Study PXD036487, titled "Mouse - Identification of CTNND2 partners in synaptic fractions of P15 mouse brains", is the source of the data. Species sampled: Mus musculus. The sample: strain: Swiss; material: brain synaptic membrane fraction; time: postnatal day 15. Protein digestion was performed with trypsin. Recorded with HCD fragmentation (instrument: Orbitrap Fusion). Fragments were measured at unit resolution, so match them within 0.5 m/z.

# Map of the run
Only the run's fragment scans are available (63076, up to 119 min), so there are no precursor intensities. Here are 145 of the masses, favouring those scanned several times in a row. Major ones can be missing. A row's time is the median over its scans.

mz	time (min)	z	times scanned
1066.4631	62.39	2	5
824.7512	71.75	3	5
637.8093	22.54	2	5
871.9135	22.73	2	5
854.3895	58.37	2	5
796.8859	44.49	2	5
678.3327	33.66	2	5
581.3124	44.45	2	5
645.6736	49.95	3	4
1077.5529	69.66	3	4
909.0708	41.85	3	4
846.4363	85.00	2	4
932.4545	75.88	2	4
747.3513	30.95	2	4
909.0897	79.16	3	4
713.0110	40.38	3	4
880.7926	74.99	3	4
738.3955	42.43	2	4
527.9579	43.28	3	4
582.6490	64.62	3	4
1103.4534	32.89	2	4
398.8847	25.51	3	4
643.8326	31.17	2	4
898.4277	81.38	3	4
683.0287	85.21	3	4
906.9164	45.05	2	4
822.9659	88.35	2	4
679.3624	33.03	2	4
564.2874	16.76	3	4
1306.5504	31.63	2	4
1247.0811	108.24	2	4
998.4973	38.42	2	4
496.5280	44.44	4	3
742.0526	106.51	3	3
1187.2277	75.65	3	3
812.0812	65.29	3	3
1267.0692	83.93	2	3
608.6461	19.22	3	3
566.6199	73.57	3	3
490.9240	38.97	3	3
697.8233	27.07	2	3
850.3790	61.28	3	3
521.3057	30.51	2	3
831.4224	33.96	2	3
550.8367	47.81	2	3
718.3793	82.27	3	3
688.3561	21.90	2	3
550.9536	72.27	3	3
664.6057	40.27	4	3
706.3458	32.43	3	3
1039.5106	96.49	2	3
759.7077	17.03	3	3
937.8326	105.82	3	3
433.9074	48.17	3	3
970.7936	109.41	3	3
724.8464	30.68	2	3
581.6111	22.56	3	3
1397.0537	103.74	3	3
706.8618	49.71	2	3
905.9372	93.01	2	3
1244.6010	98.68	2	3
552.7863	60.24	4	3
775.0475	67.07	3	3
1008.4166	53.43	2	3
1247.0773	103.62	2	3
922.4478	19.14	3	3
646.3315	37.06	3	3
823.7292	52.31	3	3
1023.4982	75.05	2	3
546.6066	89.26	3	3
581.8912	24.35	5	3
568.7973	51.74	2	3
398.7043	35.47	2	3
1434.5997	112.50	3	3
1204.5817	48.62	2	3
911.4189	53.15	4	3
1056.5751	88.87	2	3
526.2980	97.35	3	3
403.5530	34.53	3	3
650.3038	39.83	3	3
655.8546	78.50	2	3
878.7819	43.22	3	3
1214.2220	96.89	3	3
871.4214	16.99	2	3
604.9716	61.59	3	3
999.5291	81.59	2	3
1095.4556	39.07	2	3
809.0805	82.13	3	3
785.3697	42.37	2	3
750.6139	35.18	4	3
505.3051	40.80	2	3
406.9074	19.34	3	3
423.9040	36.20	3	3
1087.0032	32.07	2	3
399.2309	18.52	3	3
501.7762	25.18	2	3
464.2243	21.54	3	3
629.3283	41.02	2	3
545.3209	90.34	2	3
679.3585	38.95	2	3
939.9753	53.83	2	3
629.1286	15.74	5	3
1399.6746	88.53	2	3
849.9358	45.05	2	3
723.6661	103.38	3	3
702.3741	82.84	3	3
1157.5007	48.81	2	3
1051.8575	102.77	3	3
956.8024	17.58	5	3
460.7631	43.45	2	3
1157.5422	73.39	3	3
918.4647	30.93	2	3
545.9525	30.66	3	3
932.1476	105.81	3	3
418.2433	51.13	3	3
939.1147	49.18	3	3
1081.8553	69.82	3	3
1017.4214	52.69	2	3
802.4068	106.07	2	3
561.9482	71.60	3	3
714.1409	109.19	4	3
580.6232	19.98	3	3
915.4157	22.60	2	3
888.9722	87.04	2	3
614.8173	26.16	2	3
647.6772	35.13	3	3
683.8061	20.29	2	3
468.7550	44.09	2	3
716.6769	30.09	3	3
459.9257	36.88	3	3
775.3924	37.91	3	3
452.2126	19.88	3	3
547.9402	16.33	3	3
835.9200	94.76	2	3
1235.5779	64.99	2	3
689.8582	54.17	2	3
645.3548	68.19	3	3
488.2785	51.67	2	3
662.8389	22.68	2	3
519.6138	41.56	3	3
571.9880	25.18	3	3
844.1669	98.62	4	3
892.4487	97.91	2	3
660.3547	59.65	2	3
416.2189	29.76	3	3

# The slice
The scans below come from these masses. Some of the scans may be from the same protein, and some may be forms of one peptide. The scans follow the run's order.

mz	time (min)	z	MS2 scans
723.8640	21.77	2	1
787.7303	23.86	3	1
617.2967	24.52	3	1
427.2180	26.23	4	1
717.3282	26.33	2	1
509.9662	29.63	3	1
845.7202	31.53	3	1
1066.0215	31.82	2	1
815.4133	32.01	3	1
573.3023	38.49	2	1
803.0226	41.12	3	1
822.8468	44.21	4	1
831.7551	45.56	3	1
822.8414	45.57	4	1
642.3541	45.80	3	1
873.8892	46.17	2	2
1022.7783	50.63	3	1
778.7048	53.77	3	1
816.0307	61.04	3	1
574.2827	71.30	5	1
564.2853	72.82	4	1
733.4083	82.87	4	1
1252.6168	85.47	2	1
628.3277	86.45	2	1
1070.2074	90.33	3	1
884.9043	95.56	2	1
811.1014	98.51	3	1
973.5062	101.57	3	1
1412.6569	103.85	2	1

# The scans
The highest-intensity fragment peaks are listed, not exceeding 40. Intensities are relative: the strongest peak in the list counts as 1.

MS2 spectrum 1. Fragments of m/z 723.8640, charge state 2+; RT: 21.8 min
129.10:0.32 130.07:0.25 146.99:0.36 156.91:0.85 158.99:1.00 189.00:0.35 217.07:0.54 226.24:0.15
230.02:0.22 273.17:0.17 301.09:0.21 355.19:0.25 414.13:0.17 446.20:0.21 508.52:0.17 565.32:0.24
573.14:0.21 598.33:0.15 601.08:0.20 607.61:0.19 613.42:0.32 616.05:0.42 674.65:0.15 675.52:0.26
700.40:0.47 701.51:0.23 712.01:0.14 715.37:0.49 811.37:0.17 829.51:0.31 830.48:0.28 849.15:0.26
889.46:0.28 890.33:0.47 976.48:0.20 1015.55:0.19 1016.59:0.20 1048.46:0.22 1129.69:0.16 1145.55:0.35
Candidates:
  SETNWESPKQIK (confidence 99%)
Assigned peaks:
* 146.99 = y1
* 613.42 = y5
* 700.40 = y6
* 829.51 = y7
* 1015.55 = y8
* 508.52 = y8^2
* 1129.69 = y9
* 565.32 = y9^2
* 616.05 = y10^2
* 217.07 = b2
* 129.10 = y1-18
* 811.37 = y7-18
* 414.13 = b4-18
* 601.08 = b5-17
* 189.00 = a2
* 158.99 = imm(W)
* 701.51 = y6+i

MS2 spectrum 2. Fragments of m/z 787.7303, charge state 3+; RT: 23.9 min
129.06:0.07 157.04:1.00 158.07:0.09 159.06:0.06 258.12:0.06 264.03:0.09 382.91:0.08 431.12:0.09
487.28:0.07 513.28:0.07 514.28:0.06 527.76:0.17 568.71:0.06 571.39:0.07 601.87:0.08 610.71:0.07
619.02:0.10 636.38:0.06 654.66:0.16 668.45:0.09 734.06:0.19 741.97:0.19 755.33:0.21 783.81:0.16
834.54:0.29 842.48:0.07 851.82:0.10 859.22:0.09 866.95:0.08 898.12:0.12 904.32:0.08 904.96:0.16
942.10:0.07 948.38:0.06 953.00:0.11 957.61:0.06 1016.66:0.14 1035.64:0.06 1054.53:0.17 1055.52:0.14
Candidates:
  APSRTPGPPSSQGSPVDTQPAAQK (confidence 90%)
Assigned peaks:
* 957.61 = y9
* 1054.53 = y10
* 527.76 = y10^2
* 571.39 = y11^2
* 513.28 = b5
* 382.91 = b8^2
* 431.12 = b9^2
* 948.38 = b10
* 610.71 = b13^2
* 654.66 = b14^2
* 741.97 = y15-18^2
* 601.87 = b13-18^2
* 851.82 = b18-18^2 or b18-17^2
* 1055.52 = y10+i

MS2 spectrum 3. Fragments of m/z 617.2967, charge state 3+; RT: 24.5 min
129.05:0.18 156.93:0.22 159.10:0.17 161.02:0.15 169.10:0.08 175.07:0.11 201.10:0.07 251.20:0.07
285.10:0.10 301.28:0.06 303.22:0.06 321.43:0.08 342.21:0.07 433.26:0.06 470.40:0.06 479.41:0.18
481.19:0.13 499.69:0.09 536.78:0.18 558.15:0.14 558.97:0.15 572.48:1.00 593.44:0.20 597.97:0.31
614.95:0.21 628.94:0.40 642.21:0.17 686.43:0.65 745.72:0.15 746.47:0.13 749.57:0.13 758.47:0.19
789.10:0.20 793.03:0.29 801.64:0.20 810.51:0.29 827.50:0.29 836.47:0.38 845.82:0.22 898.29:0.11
Candidates:
  GARPGPGLHDNAIDSGSSAA (confidence 99%)
Assigned peaks:
* 161.02 = y2
* 479.41 = y6
* 129.05 = b2
* 285.10 = b3
* 593.44 = b7
* 536.78 = b11^2
* 572.48 = b12^2
* 628.94 = b13^2
* 686.43 = b14^2
* 758.47 = b16^2
* 845.82 = b18^2
* 749.57 = b16-18^2
* 793.03 = b17-18^2
* 836.47 = b18-18^2

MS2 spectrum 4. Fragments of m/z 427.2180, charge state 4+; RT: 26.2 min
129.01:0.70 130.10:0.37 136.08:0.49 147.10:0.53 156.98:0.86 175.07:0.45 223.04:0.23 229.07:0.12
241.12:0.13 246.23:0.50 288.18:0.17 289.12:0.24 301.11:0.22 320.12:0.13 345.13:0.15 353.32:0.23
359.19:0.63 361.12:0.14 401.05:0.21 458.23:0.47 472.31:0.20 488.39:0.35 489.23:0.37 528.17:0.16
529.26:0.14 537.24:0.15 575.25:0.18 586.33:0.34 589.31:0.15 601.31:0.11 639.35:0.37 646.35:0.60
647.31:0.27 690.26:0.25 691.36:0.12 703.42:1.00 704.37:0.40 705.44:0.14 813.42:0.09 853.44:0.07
Candidates:
  QLRDTKEEMSELAR (confidence 95%)
Assigned peaks:
* 175.07 = y1
* 246.23 = y2
* 359.19 = y3
* 488.39 = y4
* 575.25 = y5
* 288.18 = y5^2
* 489.23 = y12^3
* 156.98 = y1-18
* 229.07 = y2-17
* 853.44 = b7-18

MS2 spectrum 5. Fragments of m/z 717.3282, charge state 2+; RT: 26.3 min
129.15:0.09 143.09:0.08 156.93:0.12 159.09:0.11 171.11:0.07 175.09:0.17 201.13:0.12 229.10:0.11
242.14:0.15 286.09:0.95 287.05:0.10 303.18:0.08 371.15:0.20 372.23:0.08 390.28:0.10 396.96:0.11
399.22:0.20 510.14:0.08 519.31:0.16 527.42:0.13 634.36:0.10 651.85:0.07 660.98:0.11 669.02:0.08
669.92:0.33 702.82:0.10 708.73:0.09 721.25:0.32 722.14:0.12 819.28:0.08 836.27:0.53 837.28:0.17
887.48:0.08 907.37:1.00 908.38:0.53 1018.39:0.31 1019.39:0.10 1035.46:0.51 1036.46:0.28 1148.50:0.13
Candidates:
  LGDLQADSDESQR (confidence 99%)
Assigned peaks:
* 175.09 = y1
* 303.18 = y2
* 390.28 = y3
* 519.31 = y4
* 634.36 = y5
* 721.25 = y6
* 836.27 = y7
* 907.37 = y8
* 1035.46 = y9
* 1148.50 = y10
* 660.98 = y12^2
* 171.11 = b2
* 286.09 = b3
* 399.22 = b4
* 527.42 = b5
* 819.28 = y7-17
* 1018.39 = y9-17
* 651.85 = y12-18^2
* 510.14 = b5-17
* 143.09 = a2
* 371.15 = a4
* 722.14 = y6+i
* 837.28 = y7+i
* 908.38 = y8+i
* 1019.39 = y9-17+i
* 1036.46 = y9+i

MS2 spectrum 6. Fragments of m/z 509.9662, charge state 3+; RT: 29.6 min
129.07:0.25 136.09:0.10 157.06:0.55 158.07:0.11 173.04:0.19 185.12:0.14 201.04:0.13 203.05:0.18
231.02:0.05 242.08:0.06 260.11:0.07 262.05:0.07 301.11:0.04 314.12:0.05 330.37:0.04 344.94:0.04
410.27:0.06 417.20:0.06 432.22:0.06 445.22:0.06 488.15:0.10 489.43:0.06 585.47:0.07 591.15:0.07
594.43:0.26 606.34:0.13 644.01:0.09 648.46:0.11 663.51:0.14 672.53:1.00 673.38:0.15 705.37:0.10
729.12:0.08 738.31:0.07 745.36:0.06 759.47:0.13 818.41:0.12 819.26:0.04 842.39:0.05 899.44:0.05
Candidates:
  ALGVTEDRLKGQLK (confidence 99%)
Assigned peaks:
* 260.11 = y2
* 445.22 = y4
* 594.43 = y10^2
* 644.01 = y11^2
* 672.53 = y12^2
* 729.12 = y13^2
* 185.12 = b2
* 242.08 = b3
* 842.39 = b8
* 129.07 = y1-18
* 585.47 = y10-18^2
* 663.51 = y12-18^2
* 157.06 = a2

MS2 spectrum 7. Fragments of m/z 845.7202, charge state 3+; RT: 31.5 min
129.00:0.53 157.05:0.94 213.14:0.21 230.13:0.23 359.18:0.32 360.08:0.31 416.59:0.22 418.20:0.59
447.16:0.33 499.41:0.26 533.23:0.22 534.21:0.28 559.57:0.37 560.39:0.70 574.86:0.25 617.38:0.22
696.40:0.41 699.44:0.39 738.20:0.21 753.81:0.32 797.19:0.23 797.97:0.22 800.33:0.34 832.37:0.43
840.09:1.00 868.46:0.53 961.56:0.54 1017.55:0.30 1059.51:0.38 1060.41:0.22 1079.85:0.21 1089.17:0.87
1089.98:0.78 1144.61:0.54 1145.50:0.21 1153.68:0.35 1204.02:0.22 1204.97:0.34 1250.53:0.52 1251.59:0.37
Candidates:
  KTEPSAWTQDTGDTNANGKDWGR (confidence 99%)
Assigned peaks:
* 418.20 = y3
* 533.23 = y4
* 832.37 = y7
* 416.59 = y7^2
* 1017.55 = y9
* 617.38 = y11^2
* 696.40 = y13^2
* 753.81 = y14^2
* 868.46 = y16^2
* 961.56 = y17^2
* 1089.17 = y20^2
* 1153.68 = y21^2
* 1204.02 = y22^2
* 230.13 = b2
* 359.18 = b3
* 800.33 = b7
* 1059.51 = b20^2
* 157.05 = y1-18
* 797.19 = y22-18^3
* 213.14 = b2-17
* 1144.61 = b10 or y21-18^2
* 840.09 = parent-18^3

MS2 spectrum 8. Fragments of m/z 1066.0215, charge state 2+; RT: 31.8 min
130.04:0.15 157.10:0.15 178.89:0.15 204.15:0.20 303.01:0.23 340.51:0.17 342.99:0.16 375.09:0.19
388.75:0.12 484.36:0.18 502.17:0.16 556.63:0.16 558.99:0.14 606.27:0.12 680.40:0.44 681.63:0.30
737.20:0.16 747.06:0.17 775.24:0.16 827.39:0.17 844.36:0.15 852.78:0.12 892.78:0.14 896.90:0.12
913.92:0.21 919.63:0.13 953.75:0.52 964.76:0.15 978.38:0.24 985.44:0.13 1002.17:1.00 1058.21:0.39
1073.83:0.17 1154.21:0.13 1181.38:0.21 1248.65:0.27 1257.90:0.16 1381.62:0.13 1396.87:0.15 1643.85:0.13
Candidates:
  SGQILASDRLNGPSESSEQR (confidence 90%)
Assigned peaks:
* 303.01 = y2
* 606.27 = y5
* 919.63 = y8
* 680.40 = y12^2
* 1396.87 = b14
* 157.10 = y1-18
* 502.17 = y4-17

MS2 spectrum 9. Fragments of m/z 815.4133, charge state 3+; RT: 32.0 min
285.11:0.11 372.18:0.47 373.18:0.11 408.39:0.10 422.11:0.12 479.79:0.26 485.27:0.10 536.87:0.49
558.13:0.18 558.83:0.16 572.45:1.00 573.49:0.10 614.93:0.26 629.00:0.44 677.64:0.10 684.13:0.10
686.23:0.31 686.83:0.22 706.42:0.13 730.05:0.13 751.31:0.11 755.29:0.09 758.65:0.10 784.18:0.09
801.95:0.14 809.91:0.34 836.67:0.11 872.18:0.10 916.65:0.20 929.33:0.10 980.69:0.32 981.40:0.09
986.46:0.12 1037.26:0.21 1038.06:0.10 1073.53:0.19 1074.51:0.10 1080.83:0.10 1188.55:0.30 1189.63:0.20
Against scan 3, the neutral mass is about 594.35 Da heavier. Shared peaks include scan 3's b3, b11^2, b12^2, b13^2, b14^2 and b16^2. Moved by the same mass: scan 3's y2 to 755.29 (y7 here), y6 to 1073.53 (y11 here).
Candidates:
  GARPGPGLHDNAIDSGSSAAQLPQK (confidence 99%)
Assigned peaks:
* 372.18 = y3
* 485.27 = y4
* 755.29 = y7
* 929.33 = y9
* 986.46 = y10
* 1073.53 = y11
* 1188.55 = y12
* 1080.83 = y22^2
* 285.11 = b3
* 706.42 = b8
* 479.79 = b10^2
* 536.87 = b11^2
* 572.45 = b12^2
* 629.00 = b13^2
* 686.23 = b14^2
* 730.05 = b15^2
* 758.65 = b16^2
* 916.65 = b20^2
* 980.69 = b21^2
* 1037.26 = b22^2
* 373.18 = y3+i
* 1074.51 = y11+i
* 1189.63 = y12+i

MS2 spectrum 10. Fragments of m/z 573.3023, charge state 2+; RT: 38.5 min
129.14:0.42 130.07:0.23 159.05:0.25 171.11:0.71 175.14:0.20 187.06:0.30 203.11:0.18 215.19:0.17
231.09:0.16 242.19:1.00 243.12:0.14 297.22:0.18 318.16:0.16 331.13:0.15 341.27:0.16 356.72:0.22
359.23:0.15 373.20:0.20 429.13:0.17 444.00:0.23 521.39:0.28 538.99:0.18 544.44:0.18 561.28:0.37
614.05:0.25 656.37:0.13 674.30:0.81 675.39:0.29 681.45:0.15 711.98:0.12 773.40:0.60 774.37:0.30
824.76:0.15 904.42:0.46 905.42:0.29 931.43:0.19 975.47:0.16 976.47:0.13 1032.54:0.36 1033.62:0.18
Candidates:
  LGAMVLDQNGK (confidence 99%)
Assigned peaks:
* 318.16 = y3
* 561.28 = y5
* 674.30 = y6
* 773.40 = y7
* 904.42 = y8
* 975.47 = y9
* 1032.54 = y10
* 171.11 = b2
* 242.19 = b3
* 373.20 = b4
* 129.14 = y1-18
* 187.06 = y2-17
* 429.13 = y4-17
* 656.37 = y6-18
* 675.39 = y6+i
* 774.37 = y7+i
* 905.42 = y8+i
* 1033.62 = y10+i

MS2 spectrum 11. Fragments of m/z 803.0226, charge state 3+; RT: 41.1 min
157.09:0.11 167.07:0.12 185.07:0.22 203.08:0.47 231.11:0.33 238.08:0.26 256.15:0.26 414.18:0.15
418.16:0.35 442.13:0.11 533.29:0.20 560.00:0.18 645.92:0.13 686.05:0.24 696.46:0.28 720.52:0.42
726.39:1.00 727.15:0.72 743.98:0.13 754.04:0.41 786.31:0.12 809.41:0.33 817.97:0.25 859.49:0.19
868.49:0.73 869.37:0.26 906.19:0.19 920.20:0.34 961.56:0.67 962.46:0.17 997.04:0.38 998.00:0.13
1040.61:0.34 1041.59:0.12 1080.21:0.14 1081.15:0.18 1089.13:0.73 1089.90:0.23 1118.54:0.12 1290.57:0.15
Compared with scan 7, the neutral mass is about 128.09 Da lighter. Shared peaks include scan 7's y3, y4, y13^2, y14^2, y16^2, y17^2 and y20^2. Shifted by that mass: that scan's b3 to 231.11 (b2 here).
Candidates:
  TEPSAWTQDTGDTNANGKDWGR (confidence 99%)
Assigned peaks:
* 418.16 = y3
* 533.29 = y4
* 1118.54 = y10
* 560.00 = y10^2
* 1290.57 = y12
* 645.92 = y12^2
* 696.46 = y13^2
* 754.04 = y14^2
* 817.97 = y15^2
* 868.49 = y16^2
* 961.56 = y17^2
* 997.04 = y18^2
* 1040.61 = y19^2
* 1089.13 = y20^2
* 726.39 = y20^3
* 231.11 = b2
* 157.09 = y1-18
* 859.49 = y16-18^2
* 743.98 = b14-18^2
* 203.08 = a2

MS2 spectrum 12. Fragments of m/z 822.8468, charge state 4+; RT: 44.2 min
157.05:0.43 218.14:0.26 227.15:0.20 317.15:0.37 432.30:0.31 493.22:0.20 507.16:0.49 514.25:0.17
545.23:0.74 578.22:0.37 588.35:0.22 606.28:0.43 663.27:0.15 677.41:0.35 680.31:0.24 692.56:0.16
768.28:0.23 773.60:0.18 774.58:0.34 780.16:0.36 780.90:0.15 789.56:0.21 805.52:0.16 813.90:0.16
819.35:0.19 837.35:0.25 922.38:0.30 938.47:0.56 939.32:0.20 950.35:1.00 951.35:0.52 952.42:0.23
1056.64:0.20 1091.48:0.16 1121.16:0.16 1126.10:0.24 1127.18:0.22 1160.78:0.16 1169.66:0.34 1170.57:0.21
Candidates:
  MERMDSSLPEEEEDEDKEAVNGSGSMETR selected as M+1 (confidence 90%)
Assigned peaks:
* 680.31 = y6
* 938.47 = y9
* 805.52 = y15^2
* 1056.64 = y19^2
* 1121.16 = y20^2
* 1169.66 = y21^2
* 780.16 = y21^3
* 663.27 = b5
* 837.35 = b7
* 950.35 = b8
* 1126.10 = b19^2
* 157.05 = y1-18
* 1091.48 = y11-17
* 819.35 = b7-18
* 939.32 = y9+i
* 951.35 = b8+i

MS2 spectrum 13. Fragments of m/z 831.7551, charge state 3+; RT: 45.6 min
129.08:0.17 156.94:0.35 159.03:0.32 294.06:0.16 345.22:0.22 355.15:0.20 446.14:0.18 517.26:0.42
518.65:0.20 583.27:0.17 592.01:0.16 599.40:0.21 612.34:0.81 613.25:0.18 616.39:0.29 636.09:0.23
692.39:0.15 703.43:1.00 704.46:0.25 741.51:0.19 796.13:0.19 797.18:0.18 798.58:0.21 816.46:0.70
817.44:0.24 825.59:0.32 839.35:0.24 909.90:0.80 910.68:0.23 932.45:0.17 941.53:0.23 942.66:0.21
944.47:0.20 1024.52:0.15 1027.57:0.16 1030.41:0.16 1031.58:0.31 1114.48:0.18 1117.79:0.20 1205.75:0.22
Candidates:
  TRSGPLPSSSGSSSSSSQLSVATLGR (confidence 99%)
Assigned peaks:
* 446.14 = y4
* 517.26 = y5
* 616.39 = y6
* 703.43 = y7
* 816.46 = y8
* 944.47 = y9
* 1031.58 = y10
* 1205.75 = y12
* 941.53 = y20^2
* 612.34 = b6
* 355.15 = b7^2
* 1027.57 = b11
* 1114.48 = b12
* 839.35 = b18^2
* 1024.52 = b22^2
* 599.40 = y6-17
* 932.45 = y20-18^2
* 692.39 = b7-17
* 345.22 = y3 or b3
* 825.59 = parent-18^3
* 613.25 = b6+i
* 704.46 = y7+i
* 817.44 = y8+i

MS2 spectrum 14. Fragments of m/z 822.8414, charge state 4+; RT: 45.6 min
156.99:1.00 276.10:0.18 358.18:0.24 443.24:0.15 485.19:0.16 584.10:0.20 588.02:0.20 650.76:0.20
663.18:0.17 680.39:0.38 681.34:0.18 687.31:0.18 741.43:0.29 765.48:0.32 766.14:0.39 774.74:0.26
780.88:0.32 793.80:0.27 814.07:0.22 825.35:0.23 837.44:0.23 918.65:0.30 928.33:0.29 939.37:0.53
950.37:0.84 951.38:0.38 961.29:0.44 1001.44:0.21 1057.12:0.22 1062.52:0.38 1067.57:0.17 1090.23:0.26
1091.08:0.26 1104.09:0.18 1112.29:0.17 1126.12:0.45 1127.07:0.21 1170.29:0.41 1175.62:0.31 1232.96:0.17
Candidates:
  MERMDSSLPEEEEDEDKEAVN[+0.9840]GSGSMETR (confidence 55%)
  something else (confidence 45%)
Assigned peaks:
* 276.10 = y2
* 680.39 = y6
* 939.37 = y9
* 741.43 = y14^2
* 928.33 = y17^2
* 1057.12 = y19^2
* 1170.29 = y21^2
* 663.18 = b5
* 837.44 = b7
* 950.37 = b8
* 1090.23 = b18^2
* 1126.12 = b19^2
* 1175.62 = b20^2
* 1232.96 = b21^2
* 918.65 = b25^3
* 156.99 = y1-18
* 681.34 = y6+i
* 951.38 = b8+i

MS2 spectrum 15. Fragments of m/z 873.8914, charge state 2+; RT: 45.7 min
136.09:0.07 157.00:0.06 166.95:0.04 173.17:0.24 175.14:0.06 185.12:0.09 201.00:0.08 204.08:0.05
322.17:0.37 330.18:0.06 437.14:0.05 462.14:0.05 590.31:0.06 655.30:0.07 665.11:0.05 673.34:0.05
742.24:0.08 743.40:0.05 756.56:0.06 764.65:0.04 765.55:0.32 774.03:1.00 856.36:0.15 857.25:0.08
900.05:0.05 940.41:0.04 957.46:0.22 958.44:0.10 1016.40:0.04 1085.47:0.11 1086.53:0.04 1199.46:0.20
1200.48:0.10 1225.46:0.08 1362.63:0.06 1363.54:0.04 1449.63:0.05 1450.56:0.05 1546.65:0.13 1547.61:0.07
Candidates:
  TVPSYNQTNSSMDFR (confidence 99%)
Assigned peaks:
* 175.14 = y1
* 322.17 = y2
* 437.14 = y3
* 655.30 = y5
* 742.24 = y6
* 856.36 = y7
* 957.46 = y8
* 1085.47 = y9
* 1199.46 = y10
* 1362.63 = y11
* 1449.63 = y12
* 1546.65 = y13
* 774.03 = y13^2
* 201.00 = b2
* 157.00 = y1-18
* 940.41 = y8-17
* 173.17 = a2
* 136.09 = imm(Y)
* 743.40 = y6+i
* 857.25 = y7+i
* 958.44 = y8+i
* 1086.53 = y9+i
* 1200.48 = y10+i
* 1363.54 = y11+i
* 1450.56 = y12+i
* 1547.61 = y13+i

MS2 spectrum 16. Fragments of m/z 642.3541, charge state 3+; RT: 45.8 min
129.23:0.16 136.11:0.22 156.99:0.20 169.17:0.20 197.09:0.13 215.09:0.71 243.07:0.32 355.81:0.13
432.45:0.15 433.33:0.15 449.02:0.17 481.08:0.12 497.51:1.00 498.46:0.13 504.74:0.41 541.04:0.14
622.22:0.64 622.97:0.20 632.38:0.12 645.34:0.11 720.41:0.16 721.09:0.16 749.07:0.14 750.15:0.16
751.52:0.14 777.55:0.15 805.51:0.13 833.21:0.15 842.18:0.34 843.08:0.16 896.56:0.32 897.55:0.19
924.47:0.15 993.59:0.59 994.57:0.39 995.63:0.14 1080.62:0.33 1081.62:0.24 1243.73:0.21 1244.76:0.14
Candidates:
  LEEGGPVYSPPAQVVVRK (confidence 90%)
Assigned peaks:
* 896.56 = y8
* 449.02 = y8^2
* 993.59 = y9
* 497.51 = y9^2
* 1080.62 = y10
* 541.04 = y10^2
* 1243.73 = y11
* 622.22 = y11^2
* 720.41 = y13^2
* 749.07 = y14^2
* 777.55 = y15^2
* 842.18 = y16^2
* 243.07 = b2
* 215.09 = a2
* 136.11 = imm(Y)
* 897.55 = y8+i
* 994.57 = y9+i
* 1081.62 = y10+i
* 1244.76 = y11+i

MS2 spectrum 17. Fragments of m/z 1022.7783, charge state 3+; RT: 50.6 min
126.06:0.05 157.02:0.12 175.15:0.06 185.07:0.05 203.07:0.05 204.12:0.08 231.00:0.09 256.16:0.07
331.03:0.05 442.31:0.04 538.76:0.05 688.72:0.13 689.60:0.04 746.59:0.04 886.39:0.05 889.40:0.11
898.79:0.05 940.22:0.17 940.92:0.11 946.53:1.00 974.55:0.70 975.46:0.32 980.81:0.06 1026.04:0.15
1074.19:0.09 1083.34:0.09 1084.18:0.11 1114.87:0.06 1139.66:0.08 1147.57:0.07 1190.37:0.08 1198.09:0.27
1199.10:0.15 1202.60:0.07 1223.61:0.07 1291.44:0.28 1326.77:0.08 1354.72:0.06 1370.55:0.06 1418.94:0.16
Relative to scan 11, this peptide measures about 659.27 Da heavier. Recurring here: scan 11's b2. Shifted by that mass, divided by the ion's charge: scan 11's y10^2 to 889.40 (y15^2 here), y13^2 to 1026.04 (y18^2 here), y14^2 to 1083.34 (y19^2 here), y15^2 to 1147.57 (y20^2 here), y16^2 to 1198.09 (y21^2 here).
Candidates:
  TEPSAWTQDTGDTNAN[+0.9840]GKDWGRNWSDR (confidence 90%)
Assigned peaks:
* 175.15 = y1
* 538.76 = y8^2
* 688.72 = y11^2
* 746.59 = y12^2
* 889.40 = y15^2
* 1026.04 = y18^2
* 1083.34 = y19^2
* 1147.57 = y20^2
* 1198.09 = y21^2
* 1291.44 = y22^2
* 1326.77 = y23^2
* 1370.55 = y24^2
* 1418.94 = y25^2
* 231.00 = b2
* 157.02 = y1-18
* 940.22 = y25-18^3
* 203.07 = a2
* 946.53 = y25^3 or y16^2

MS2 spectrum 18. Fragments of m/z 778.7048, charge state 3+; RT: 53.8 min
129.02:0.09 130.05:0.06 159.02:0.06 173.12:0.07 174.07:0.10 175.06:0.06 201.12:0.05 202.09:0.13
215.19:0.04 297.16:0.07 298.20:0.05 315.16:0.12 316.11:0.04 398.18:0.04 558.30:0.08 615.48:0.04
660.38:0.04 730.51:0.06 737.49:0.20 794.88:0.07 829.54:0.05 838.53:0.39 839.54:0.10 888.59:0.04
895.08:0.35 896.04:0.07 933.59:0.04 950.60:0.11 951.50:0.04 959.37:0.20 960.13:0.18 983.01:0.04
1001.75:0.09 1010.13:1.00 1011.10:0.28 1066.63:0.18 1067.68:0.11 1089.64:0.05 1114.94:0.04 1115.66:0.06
Candidates:
  NSITEISDNEDELLEYHRR selected as M+1 (confidence 99%)
Assigned peaks:
* 1115.66 = y8
* 558.30 = y8^2
* 737.49 = y11^2
* 794.88 = y12^2
* 838.53 = y13^2
* 895.08 = y14^2
* 959.37 = y15^2
* 1010.13 = y16^2
* 1066.63 = y17^2
* 202.09 = b2
* 315.16 = b3
* 933.59 = b16^2
* 829.54 = y13-18^2
* 950.60 = y15-18^2
* 297.16 = b3-18
* 398.18 = b4-18
* 174.07 = a2
* 1001.75 = b17^2 or y16-17^2

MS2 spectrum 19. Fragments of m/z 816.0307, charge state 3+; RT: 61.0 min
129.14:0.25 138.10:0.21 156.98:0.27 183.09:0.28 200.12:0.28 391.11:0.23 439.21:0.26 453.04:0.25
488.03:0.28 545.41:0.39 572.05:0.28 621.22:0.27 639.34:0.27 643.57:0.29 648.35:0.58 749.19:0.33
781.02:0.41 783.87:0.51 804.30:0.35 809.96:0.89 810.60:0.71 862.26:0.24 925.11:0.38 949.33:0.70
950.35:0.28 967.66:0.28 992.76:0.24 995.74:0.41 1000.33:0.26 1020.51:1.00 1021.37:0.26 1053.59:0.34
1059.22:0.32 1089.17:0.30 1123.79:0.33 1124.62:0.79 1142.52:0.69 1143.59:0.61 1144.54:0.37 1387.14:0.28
Candidates:
  QAAADSATEHESDIASLQDDLCR (confidence 90%)
Assigned peaks:
* 391.11 = y3
* 621.22 = y5
* 749.19 = y6
* 862.26 = y7
* 949.33 = y8
* 1020.51 = y9
* 995.74 = y18^2
* 1123.79 = y21^2
* 200.12 = b2
* 156.98 = y1-18
* 183.09 = b2-17
* 439.21 = b5-18
* 648.35 = b13-18^2
* 783.87 = b16-18^2
* 809.96 = parent-18^3
* 950.35 = y8+i
* 1021.37 = y9+i

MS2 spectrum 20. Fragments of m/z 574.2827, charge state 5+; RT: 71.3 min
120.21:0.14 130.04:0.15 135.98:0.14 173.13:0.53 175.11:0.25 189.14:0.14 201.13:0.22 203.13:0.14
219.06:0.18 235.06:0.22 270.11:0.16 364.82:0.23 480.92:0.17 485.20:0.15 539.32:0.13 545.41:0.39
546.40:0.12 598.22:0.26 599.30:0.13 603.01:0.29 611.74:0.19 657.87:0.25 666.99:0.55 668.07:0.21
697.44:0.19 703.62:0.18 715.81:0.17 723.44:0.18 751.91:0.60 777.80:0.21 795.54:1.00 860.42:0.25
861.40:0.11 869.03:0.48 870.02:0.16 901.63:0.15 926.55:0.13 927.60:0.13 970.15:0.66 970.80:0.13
Candidates:
  TSEPSNLSISDFSGIQDELHHLRER (confidence 99%)
Assigned peaks:
* 175.11 = y1
* 480.92 = y7^2
* 545.41 = y8^2
* 603.01 = y9^2
* 666.99 = y10^2
* 723.44 = y11^2
* 751.91 = y12^2
* 795.54 = y13^2
* 869.03 = y14^2
* 926.55 = y15^2
* 970.15 = y16^2
* 189.14 = b2
* 598.22 = b6-18
* 120.21 = imm(F)
* 599.30 = b6-18+i

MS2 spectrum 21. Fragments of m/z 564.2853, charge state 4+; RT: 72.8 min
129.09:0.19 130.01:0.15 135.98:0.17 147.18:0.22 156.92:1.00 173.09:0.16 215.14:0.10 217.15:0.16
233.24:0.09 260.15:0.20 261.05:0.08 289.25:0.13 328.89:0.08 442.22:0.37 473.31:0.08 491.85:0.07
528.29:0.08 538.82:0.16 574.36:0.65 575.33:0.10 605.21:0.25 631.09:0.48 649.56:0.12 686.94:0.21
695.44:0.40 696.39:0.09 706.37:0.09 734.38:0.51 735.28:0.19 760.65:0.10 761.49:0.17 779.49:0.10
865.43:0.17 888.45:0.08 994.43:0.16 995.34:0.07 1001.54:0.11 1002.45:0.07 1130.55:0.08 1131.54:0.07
Candidates:
  IRGDYEMEIASLRAEMELK (confidence 99%)
Assigned peaks:
* 147.18 = y1
* 260.15 = y2
* 538.82 = y9^2
* 574.36 = y10^2
* 631.09 = y11^2
* 695.44 = y12^2
* 442.22 = b4
* 734.38 = b6
* 865.43 = b7
* 994.43 = b8
* 129.09 = y1-18
* 1130.55 = y10-17
* 706.37 = a6
* 605.21 = b5 or y15^3
* 735.28 = b6+i
* 995.34 = b8+i

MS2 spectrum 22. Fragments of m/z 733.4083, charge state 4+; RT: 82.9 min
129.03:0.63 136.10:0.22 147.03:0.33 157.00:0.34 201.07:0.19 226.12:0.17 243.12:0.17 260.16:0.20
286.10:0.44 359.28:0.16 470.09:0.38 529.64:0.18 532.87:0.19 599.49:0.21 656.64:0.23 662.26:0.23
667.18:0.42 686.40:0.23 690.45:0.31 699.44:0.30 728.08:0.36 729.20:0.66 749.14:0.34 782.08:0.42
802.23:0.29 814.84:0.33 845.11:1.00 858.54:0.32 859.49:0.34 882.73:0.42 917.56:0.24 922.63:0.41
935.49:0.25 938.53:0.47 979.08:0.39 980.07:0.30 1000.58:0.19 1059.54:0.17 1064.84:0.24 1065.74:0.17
Candidates:
  GDIIKEIYHQNVQNLTHLQVVEVLK (confidence 99%)
Assigned peaks:
* 147.03 = y1
* 260.16 = y2
* 359.28 = y3
* 686.40 = y6
* 814.84 = y7
* 1064.84 = y9
* 532.87 = y9^2
* 667.18 = y17^3
* 845.11 = y21^3
* 882.73 = y22^3
* 286.10 = b3
* 599.49 = b10^2
* 1059.54 = b18^2
* 749.14 = b19^3
* 129.03 = y1-18
* 243.12 = y2-17
* 656.64 = b11^2 or b6
* 858.54 = b22^3 or y15-18^2
* 729.20 = parent-18^4
* 136.10 = imm(Y)
* 1065.74 = y9+i

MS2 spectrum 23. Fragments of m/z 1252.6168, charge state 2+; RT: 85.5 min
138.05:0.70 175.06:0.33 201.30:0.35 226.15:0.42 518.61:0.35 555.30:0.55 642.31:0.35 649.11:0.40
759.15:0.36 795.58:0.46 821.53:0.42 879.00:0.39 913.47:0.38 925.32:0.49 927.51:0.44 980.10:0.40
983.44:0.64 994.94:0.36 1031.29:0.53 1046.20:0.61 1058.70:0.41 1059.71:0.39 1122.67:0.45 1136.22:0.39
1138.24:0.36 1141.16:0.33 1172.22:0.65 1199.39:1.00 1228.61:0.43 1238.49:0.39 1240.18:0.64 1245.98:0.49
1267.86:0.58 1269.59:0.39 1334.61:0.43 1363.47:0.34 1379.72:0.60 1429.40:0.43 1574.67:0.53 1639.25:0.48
Candidates: unassigned

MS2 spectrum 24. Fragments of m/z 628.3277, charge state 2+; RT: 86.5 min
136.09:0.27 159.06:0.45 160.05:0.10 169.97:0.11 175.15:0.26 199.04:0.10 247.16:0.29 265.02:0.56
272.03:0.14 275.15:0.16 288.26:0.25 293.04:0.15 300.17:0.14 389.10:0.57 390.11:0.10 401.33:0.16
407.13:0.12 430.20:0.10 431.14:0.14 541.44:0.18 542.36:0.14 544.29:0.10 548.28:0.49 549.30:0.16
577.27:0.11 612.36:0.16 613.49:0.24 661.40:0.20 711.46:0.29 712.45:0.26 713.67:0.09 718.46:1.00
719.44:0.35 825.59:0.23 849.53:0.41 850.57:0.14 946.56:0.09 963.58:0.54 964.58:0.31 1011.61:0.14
Candidates:
  EYNMGLFILR (confidence 99%)
Assigned peaks:
* 175.15 = y1
* 288.26 = y2
* 401.33 = y3
* 548.28 = y4
* 661.40 = y5
* 718.46 = y6
* 849.53 = y7
* 963.58 = y8
* 293.04 = b2
* 407.13 = b3
* 946.56 = y8-17
* 275.15 = b2-18
* 389.10 = b3-18
* 577.27 = b5-18
* 265.02 = a2
* 136.09 = imm(Y)
* 549.30 = y4+i
* 719.44 = y6+i
* 850.57 = y7+i
* 964.58 = y8+i

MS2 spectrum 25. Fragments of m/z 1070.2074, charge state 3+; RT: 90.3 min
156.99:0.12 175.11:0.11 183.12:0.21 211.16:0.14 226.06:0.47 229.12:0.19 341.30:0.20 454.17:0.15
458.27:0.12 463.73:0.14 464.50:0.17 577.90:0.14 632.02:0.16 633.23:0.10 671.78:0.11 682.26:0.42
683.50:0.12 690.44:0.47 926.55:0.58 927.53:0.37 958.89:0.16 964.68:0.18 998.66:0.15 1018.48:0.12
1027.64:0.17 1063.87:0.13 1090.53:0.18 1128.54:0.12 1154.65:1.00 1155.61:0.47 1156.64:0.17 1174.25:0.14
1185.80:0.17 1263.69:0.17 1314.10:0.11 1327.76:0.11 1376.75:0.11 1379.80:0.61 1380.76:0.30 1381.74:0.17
Candidates:
  TDTKENSGSLETINEPIPQPMPFPPSIIR (confidence 90%)
Assigned peaks:
* 175.11 = y1
* 682.26 = y6
* 926.55 = y8
* 463.73 = y8^2
* 1154.65 = y10
* 577.90 = y10^2
* 1379.80 = y12
* 690.44 = y12^2
* 1263.69 = b12
* 1376.75 = b13
* 964.68 = y17-18^2 or y26^3
* 927.53 = y8+i
* 1155.61 = y10+i
* 1380.76 = y12+i

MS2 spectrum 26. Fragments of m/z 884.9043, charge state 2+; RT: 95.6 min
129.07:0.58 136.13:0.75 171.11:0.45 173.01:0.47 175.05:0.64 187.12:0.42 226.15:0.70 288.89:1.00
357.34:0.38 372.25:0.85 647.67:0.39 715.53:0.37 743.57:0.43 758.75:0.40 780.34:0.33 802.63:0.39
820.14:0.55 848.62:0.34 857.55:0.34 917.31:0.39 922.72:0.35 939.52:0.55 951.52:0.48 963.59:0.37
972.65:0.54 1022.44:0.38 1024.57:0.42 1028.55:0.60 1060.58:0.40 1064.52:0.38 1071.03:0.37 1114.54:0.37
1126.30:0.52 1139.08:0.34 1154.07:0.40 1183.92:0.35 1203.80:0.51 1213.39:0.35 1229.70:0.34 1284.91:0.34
Candidates: unassigned

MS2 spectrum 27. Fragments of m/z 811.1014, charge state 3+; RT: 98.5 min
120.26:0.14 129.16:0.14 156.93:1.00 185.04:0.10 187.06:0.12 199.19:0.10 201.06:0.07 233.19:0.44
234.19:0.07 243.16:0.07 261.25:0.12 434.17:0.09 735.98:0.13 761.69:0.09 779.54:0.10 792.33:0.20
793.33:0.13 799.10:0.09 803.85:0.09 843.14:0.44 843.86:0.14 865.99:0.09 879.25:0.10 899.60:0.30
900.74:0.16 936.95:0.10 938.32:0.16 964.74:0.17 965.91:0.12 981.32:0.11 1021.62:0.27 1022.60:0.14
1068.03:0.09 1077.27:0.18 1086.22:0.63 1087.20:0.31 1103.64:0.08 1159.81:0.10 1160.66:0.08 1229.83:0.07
Candidates:
  LFEDELTLDNLTRPQLVALCK (confidence 90%)
Assigned peaks:
* 434.17 = y4
* 735.98 = y13^2
* 792.33 = y14^2
* 843.14 = y15^2
* 899.60 = y16^2
* 1021.62 = y18^2
* 1086.22 = y19^2
* 1159.81 = y20^2
* 261.25 = b2
* 129.16 = y1-18
* 1077.27 = y19-18^2
* 243.16 = b2-18
* 233.19 = a2
* 120.26 = imm(F)

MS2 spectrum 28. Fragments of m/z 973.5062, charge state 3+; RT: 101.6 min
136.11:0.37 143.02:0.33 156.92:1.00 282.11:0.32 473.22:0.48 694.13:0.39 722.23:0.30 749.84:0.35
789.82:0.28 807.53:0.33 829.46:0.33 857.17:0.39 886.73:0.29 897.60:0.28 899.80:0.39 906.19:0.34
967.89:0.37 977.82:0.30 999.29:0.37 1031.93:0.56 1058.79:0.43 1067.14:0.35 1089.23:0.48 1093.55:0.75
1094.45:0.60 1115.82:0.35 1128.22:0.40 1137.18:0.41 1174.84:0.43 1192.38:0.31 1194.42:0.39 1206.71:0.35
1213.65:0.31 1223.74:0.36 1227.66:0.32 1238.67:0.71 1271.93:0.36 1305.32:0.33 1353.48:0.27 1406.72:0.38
Candidates:
  GLEESITRLEKEIDVLEFGESAPAASK (confidence 90%)
Assigned peaks:
* 473.22 = y5
* 1093.55 = y11
* 1206.71 = y12
* 749.84 = b13^2
* 807.53 = b14^2
* 857.17 = b15^2
* 977.82 = b17^2
* 1223.74 = b22^2
* 1271.93 = b23^2
* 282.11 = b3-18
* 1238.67 = b11-18
* 143.02 = a2
* 886.73 = y17-18^2 or b8
* 1094.45 = y11+i

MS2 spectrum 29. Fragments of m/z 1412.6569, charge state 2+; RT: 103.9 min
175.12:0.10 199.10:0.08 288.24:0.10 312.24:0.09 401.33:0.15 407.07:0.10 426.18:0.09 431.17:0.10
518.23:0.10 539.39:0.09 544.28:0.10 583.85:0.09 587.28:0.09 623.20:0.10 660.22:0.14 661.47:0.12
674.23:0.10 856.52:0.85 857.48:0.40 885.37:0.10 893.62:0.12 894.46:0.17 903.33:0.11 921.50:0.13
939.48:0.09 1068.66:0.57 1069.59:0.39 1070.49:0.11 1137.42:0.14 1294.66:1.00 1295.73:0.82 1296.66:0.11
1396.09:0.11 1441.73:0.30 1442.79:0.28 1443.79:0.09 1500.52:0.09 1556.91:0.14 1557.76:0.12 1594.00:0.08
Candidates:
  STMSSESQTSELDFPEPDPVMQLLR (confidence 99%)
Assigned peaks:
* 175.12 = y1
* 288.24 = y2
* 401.33 = y3
* 856.52 = y7
* 1068.66 = y9
* 1294.66 = y11
* 1441.73 = y12
* 1556.91 = y13
* 407.07 = b4
* 623.20 = b6
* 939.48 = b9
* 921.50 = b9-18
* 1137.42 = b11-18
* 857.48 = y7+i
* 1069.59 = y9+i
* 1295.73 = y11+i
* 1442.79 = y12+i
* 1557.76 = y13+i

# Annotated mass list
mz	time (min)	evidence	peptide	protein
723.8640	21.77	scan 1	SETNWESPKQIK	Mtdh
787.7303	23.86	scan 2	APSRTPGPPSSQGSPVDTQPAAQK	Synj1
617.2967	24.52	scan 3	GARPGPGLHDNAIDSGSSAA	Sdc3
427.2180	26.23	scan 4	QLRDTKEEMSELAR	Myo18a
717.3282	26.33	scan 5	LGDLQADSDESQR	Myo18a
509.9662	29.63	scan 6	ALGVTEDRLKGQLK	Letm1
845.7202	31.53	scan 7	KTEPSAWTQDTGDTNANGKDWGR	Mtdh
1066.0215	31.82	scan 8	SGQILASDRLNGPSESSEQR	Magi3
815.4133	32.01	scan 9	GARPGPGLHDNAIDSGSSAAQLPQK	Sdc3
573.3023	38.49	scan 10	LGAMVLDQNGK	Magi3
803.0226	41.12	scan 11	TEPSAWTQDTGDTNANGKDWGR	Mtdh
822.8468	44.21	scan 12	MERMDSSLPEEEEDEDKEAVNGSGSMETR selected as M+1	Magi3
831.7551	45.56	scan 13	TRSGPLPSSSGSSSSSSQLSVATLGR	Phldb1
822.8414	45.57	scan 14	MERMDSSLPEEEEDEDKEAVN[+0.9840]GSGSMETR (uncertain)	Magi3, if the peptide is right
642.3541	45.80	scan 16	LEEGGPVYSPPAQVVVRK	Letm1
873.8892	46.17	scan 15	TVPSYNQTNSSMDFR	Magi3
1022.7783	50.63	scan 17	TEPSAWTQDTGDTNAN[+0.9840]GKDWGRNWSDR	Mtdh
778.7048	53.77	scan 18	NSITEISDNEDELLEYHRR selected as M+1	Phldb1
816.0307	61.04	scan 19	QAAADSATEHESDIASLQDDLCR	Ccdc136
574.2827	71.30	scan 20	TSEPSNLSISDFSGIQDELHHLRER	Ccdc136
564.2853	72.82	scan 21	IRGDYEMEIASLRAEMELK	Ccdc136
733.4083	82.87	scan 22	GDIIKEIYHQNVQNLTHLQVVEVLK	Magi3
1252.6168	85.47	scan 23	unknown	-
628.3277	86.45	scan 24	EYNMGLFILR	Magi3
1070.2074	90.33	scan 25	TDTKENSGSLETINEPIPQPMPFPPSIIR	Magi3
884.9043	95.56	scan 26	unknown	-
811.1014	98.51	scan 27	LFEDELTLDNLTRPQLVALCK	Letm1
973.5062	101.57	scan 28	GLEESITRLEKEIDVLEFGESAPAASK	Palm
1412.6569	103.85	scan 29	STMSSESQTSELDFPEPDPVMQLLR	Ccdc136

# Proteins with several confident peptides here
- Scans 1, 7, 11 and 17: 4 peptides of Protein LYRIC (Mtdh, Q80WJ7). These scans cover residues 313-340 and 559-570 of its 579 residues.
- Scans 3 and 9: 2 peptides of Syndecan-3 (Sdc3, Q64519). These scans cover residues 353-377 of its 442 residues.
- Scans 4 and 5: 2 peptides of Unconventional myosin-XVIIIa (Myo18a, Q9JMH9). These scans cover residues 1407-1419 and 1875-1888 of its 2050 residues.
- Scans 6, 16 and 27: 3 peptides of Mitochondrial proton/calcium exchanger protein (Letm1, Q9Z2I0). These scans cover residues 133-150, 310-330 and 385-398 of its 738 residues.
- Scans 8, 10, 12, 15, 22, 24 and 25: 7 peptides of Membrane-associated guanylate kinase, WW and PDZ domain-containing protein 3 (Magi3, Q9EQJ9). These scans cover residues 231-259, 272-286, 536-566, 619-643, 671-699 and 1041-1050 of its 1476 residues. Scan 14 may belong here too.
- Scans 13 and 18: 2 peptides of Pleckstrin homology-like domain family B member 1 (Phldb1, Q6PDH0). These scans cover residues 579-597 and 981-1006 of its 1371 residues.
- Scans 19, 20, 21 and 29: 4 peptides of Coiled-coil domain-containing protein 136 (Ccdc136, Q3TVA9). These scans cover residues 153-175, 186-229 and 274-298 of its 1136 residues.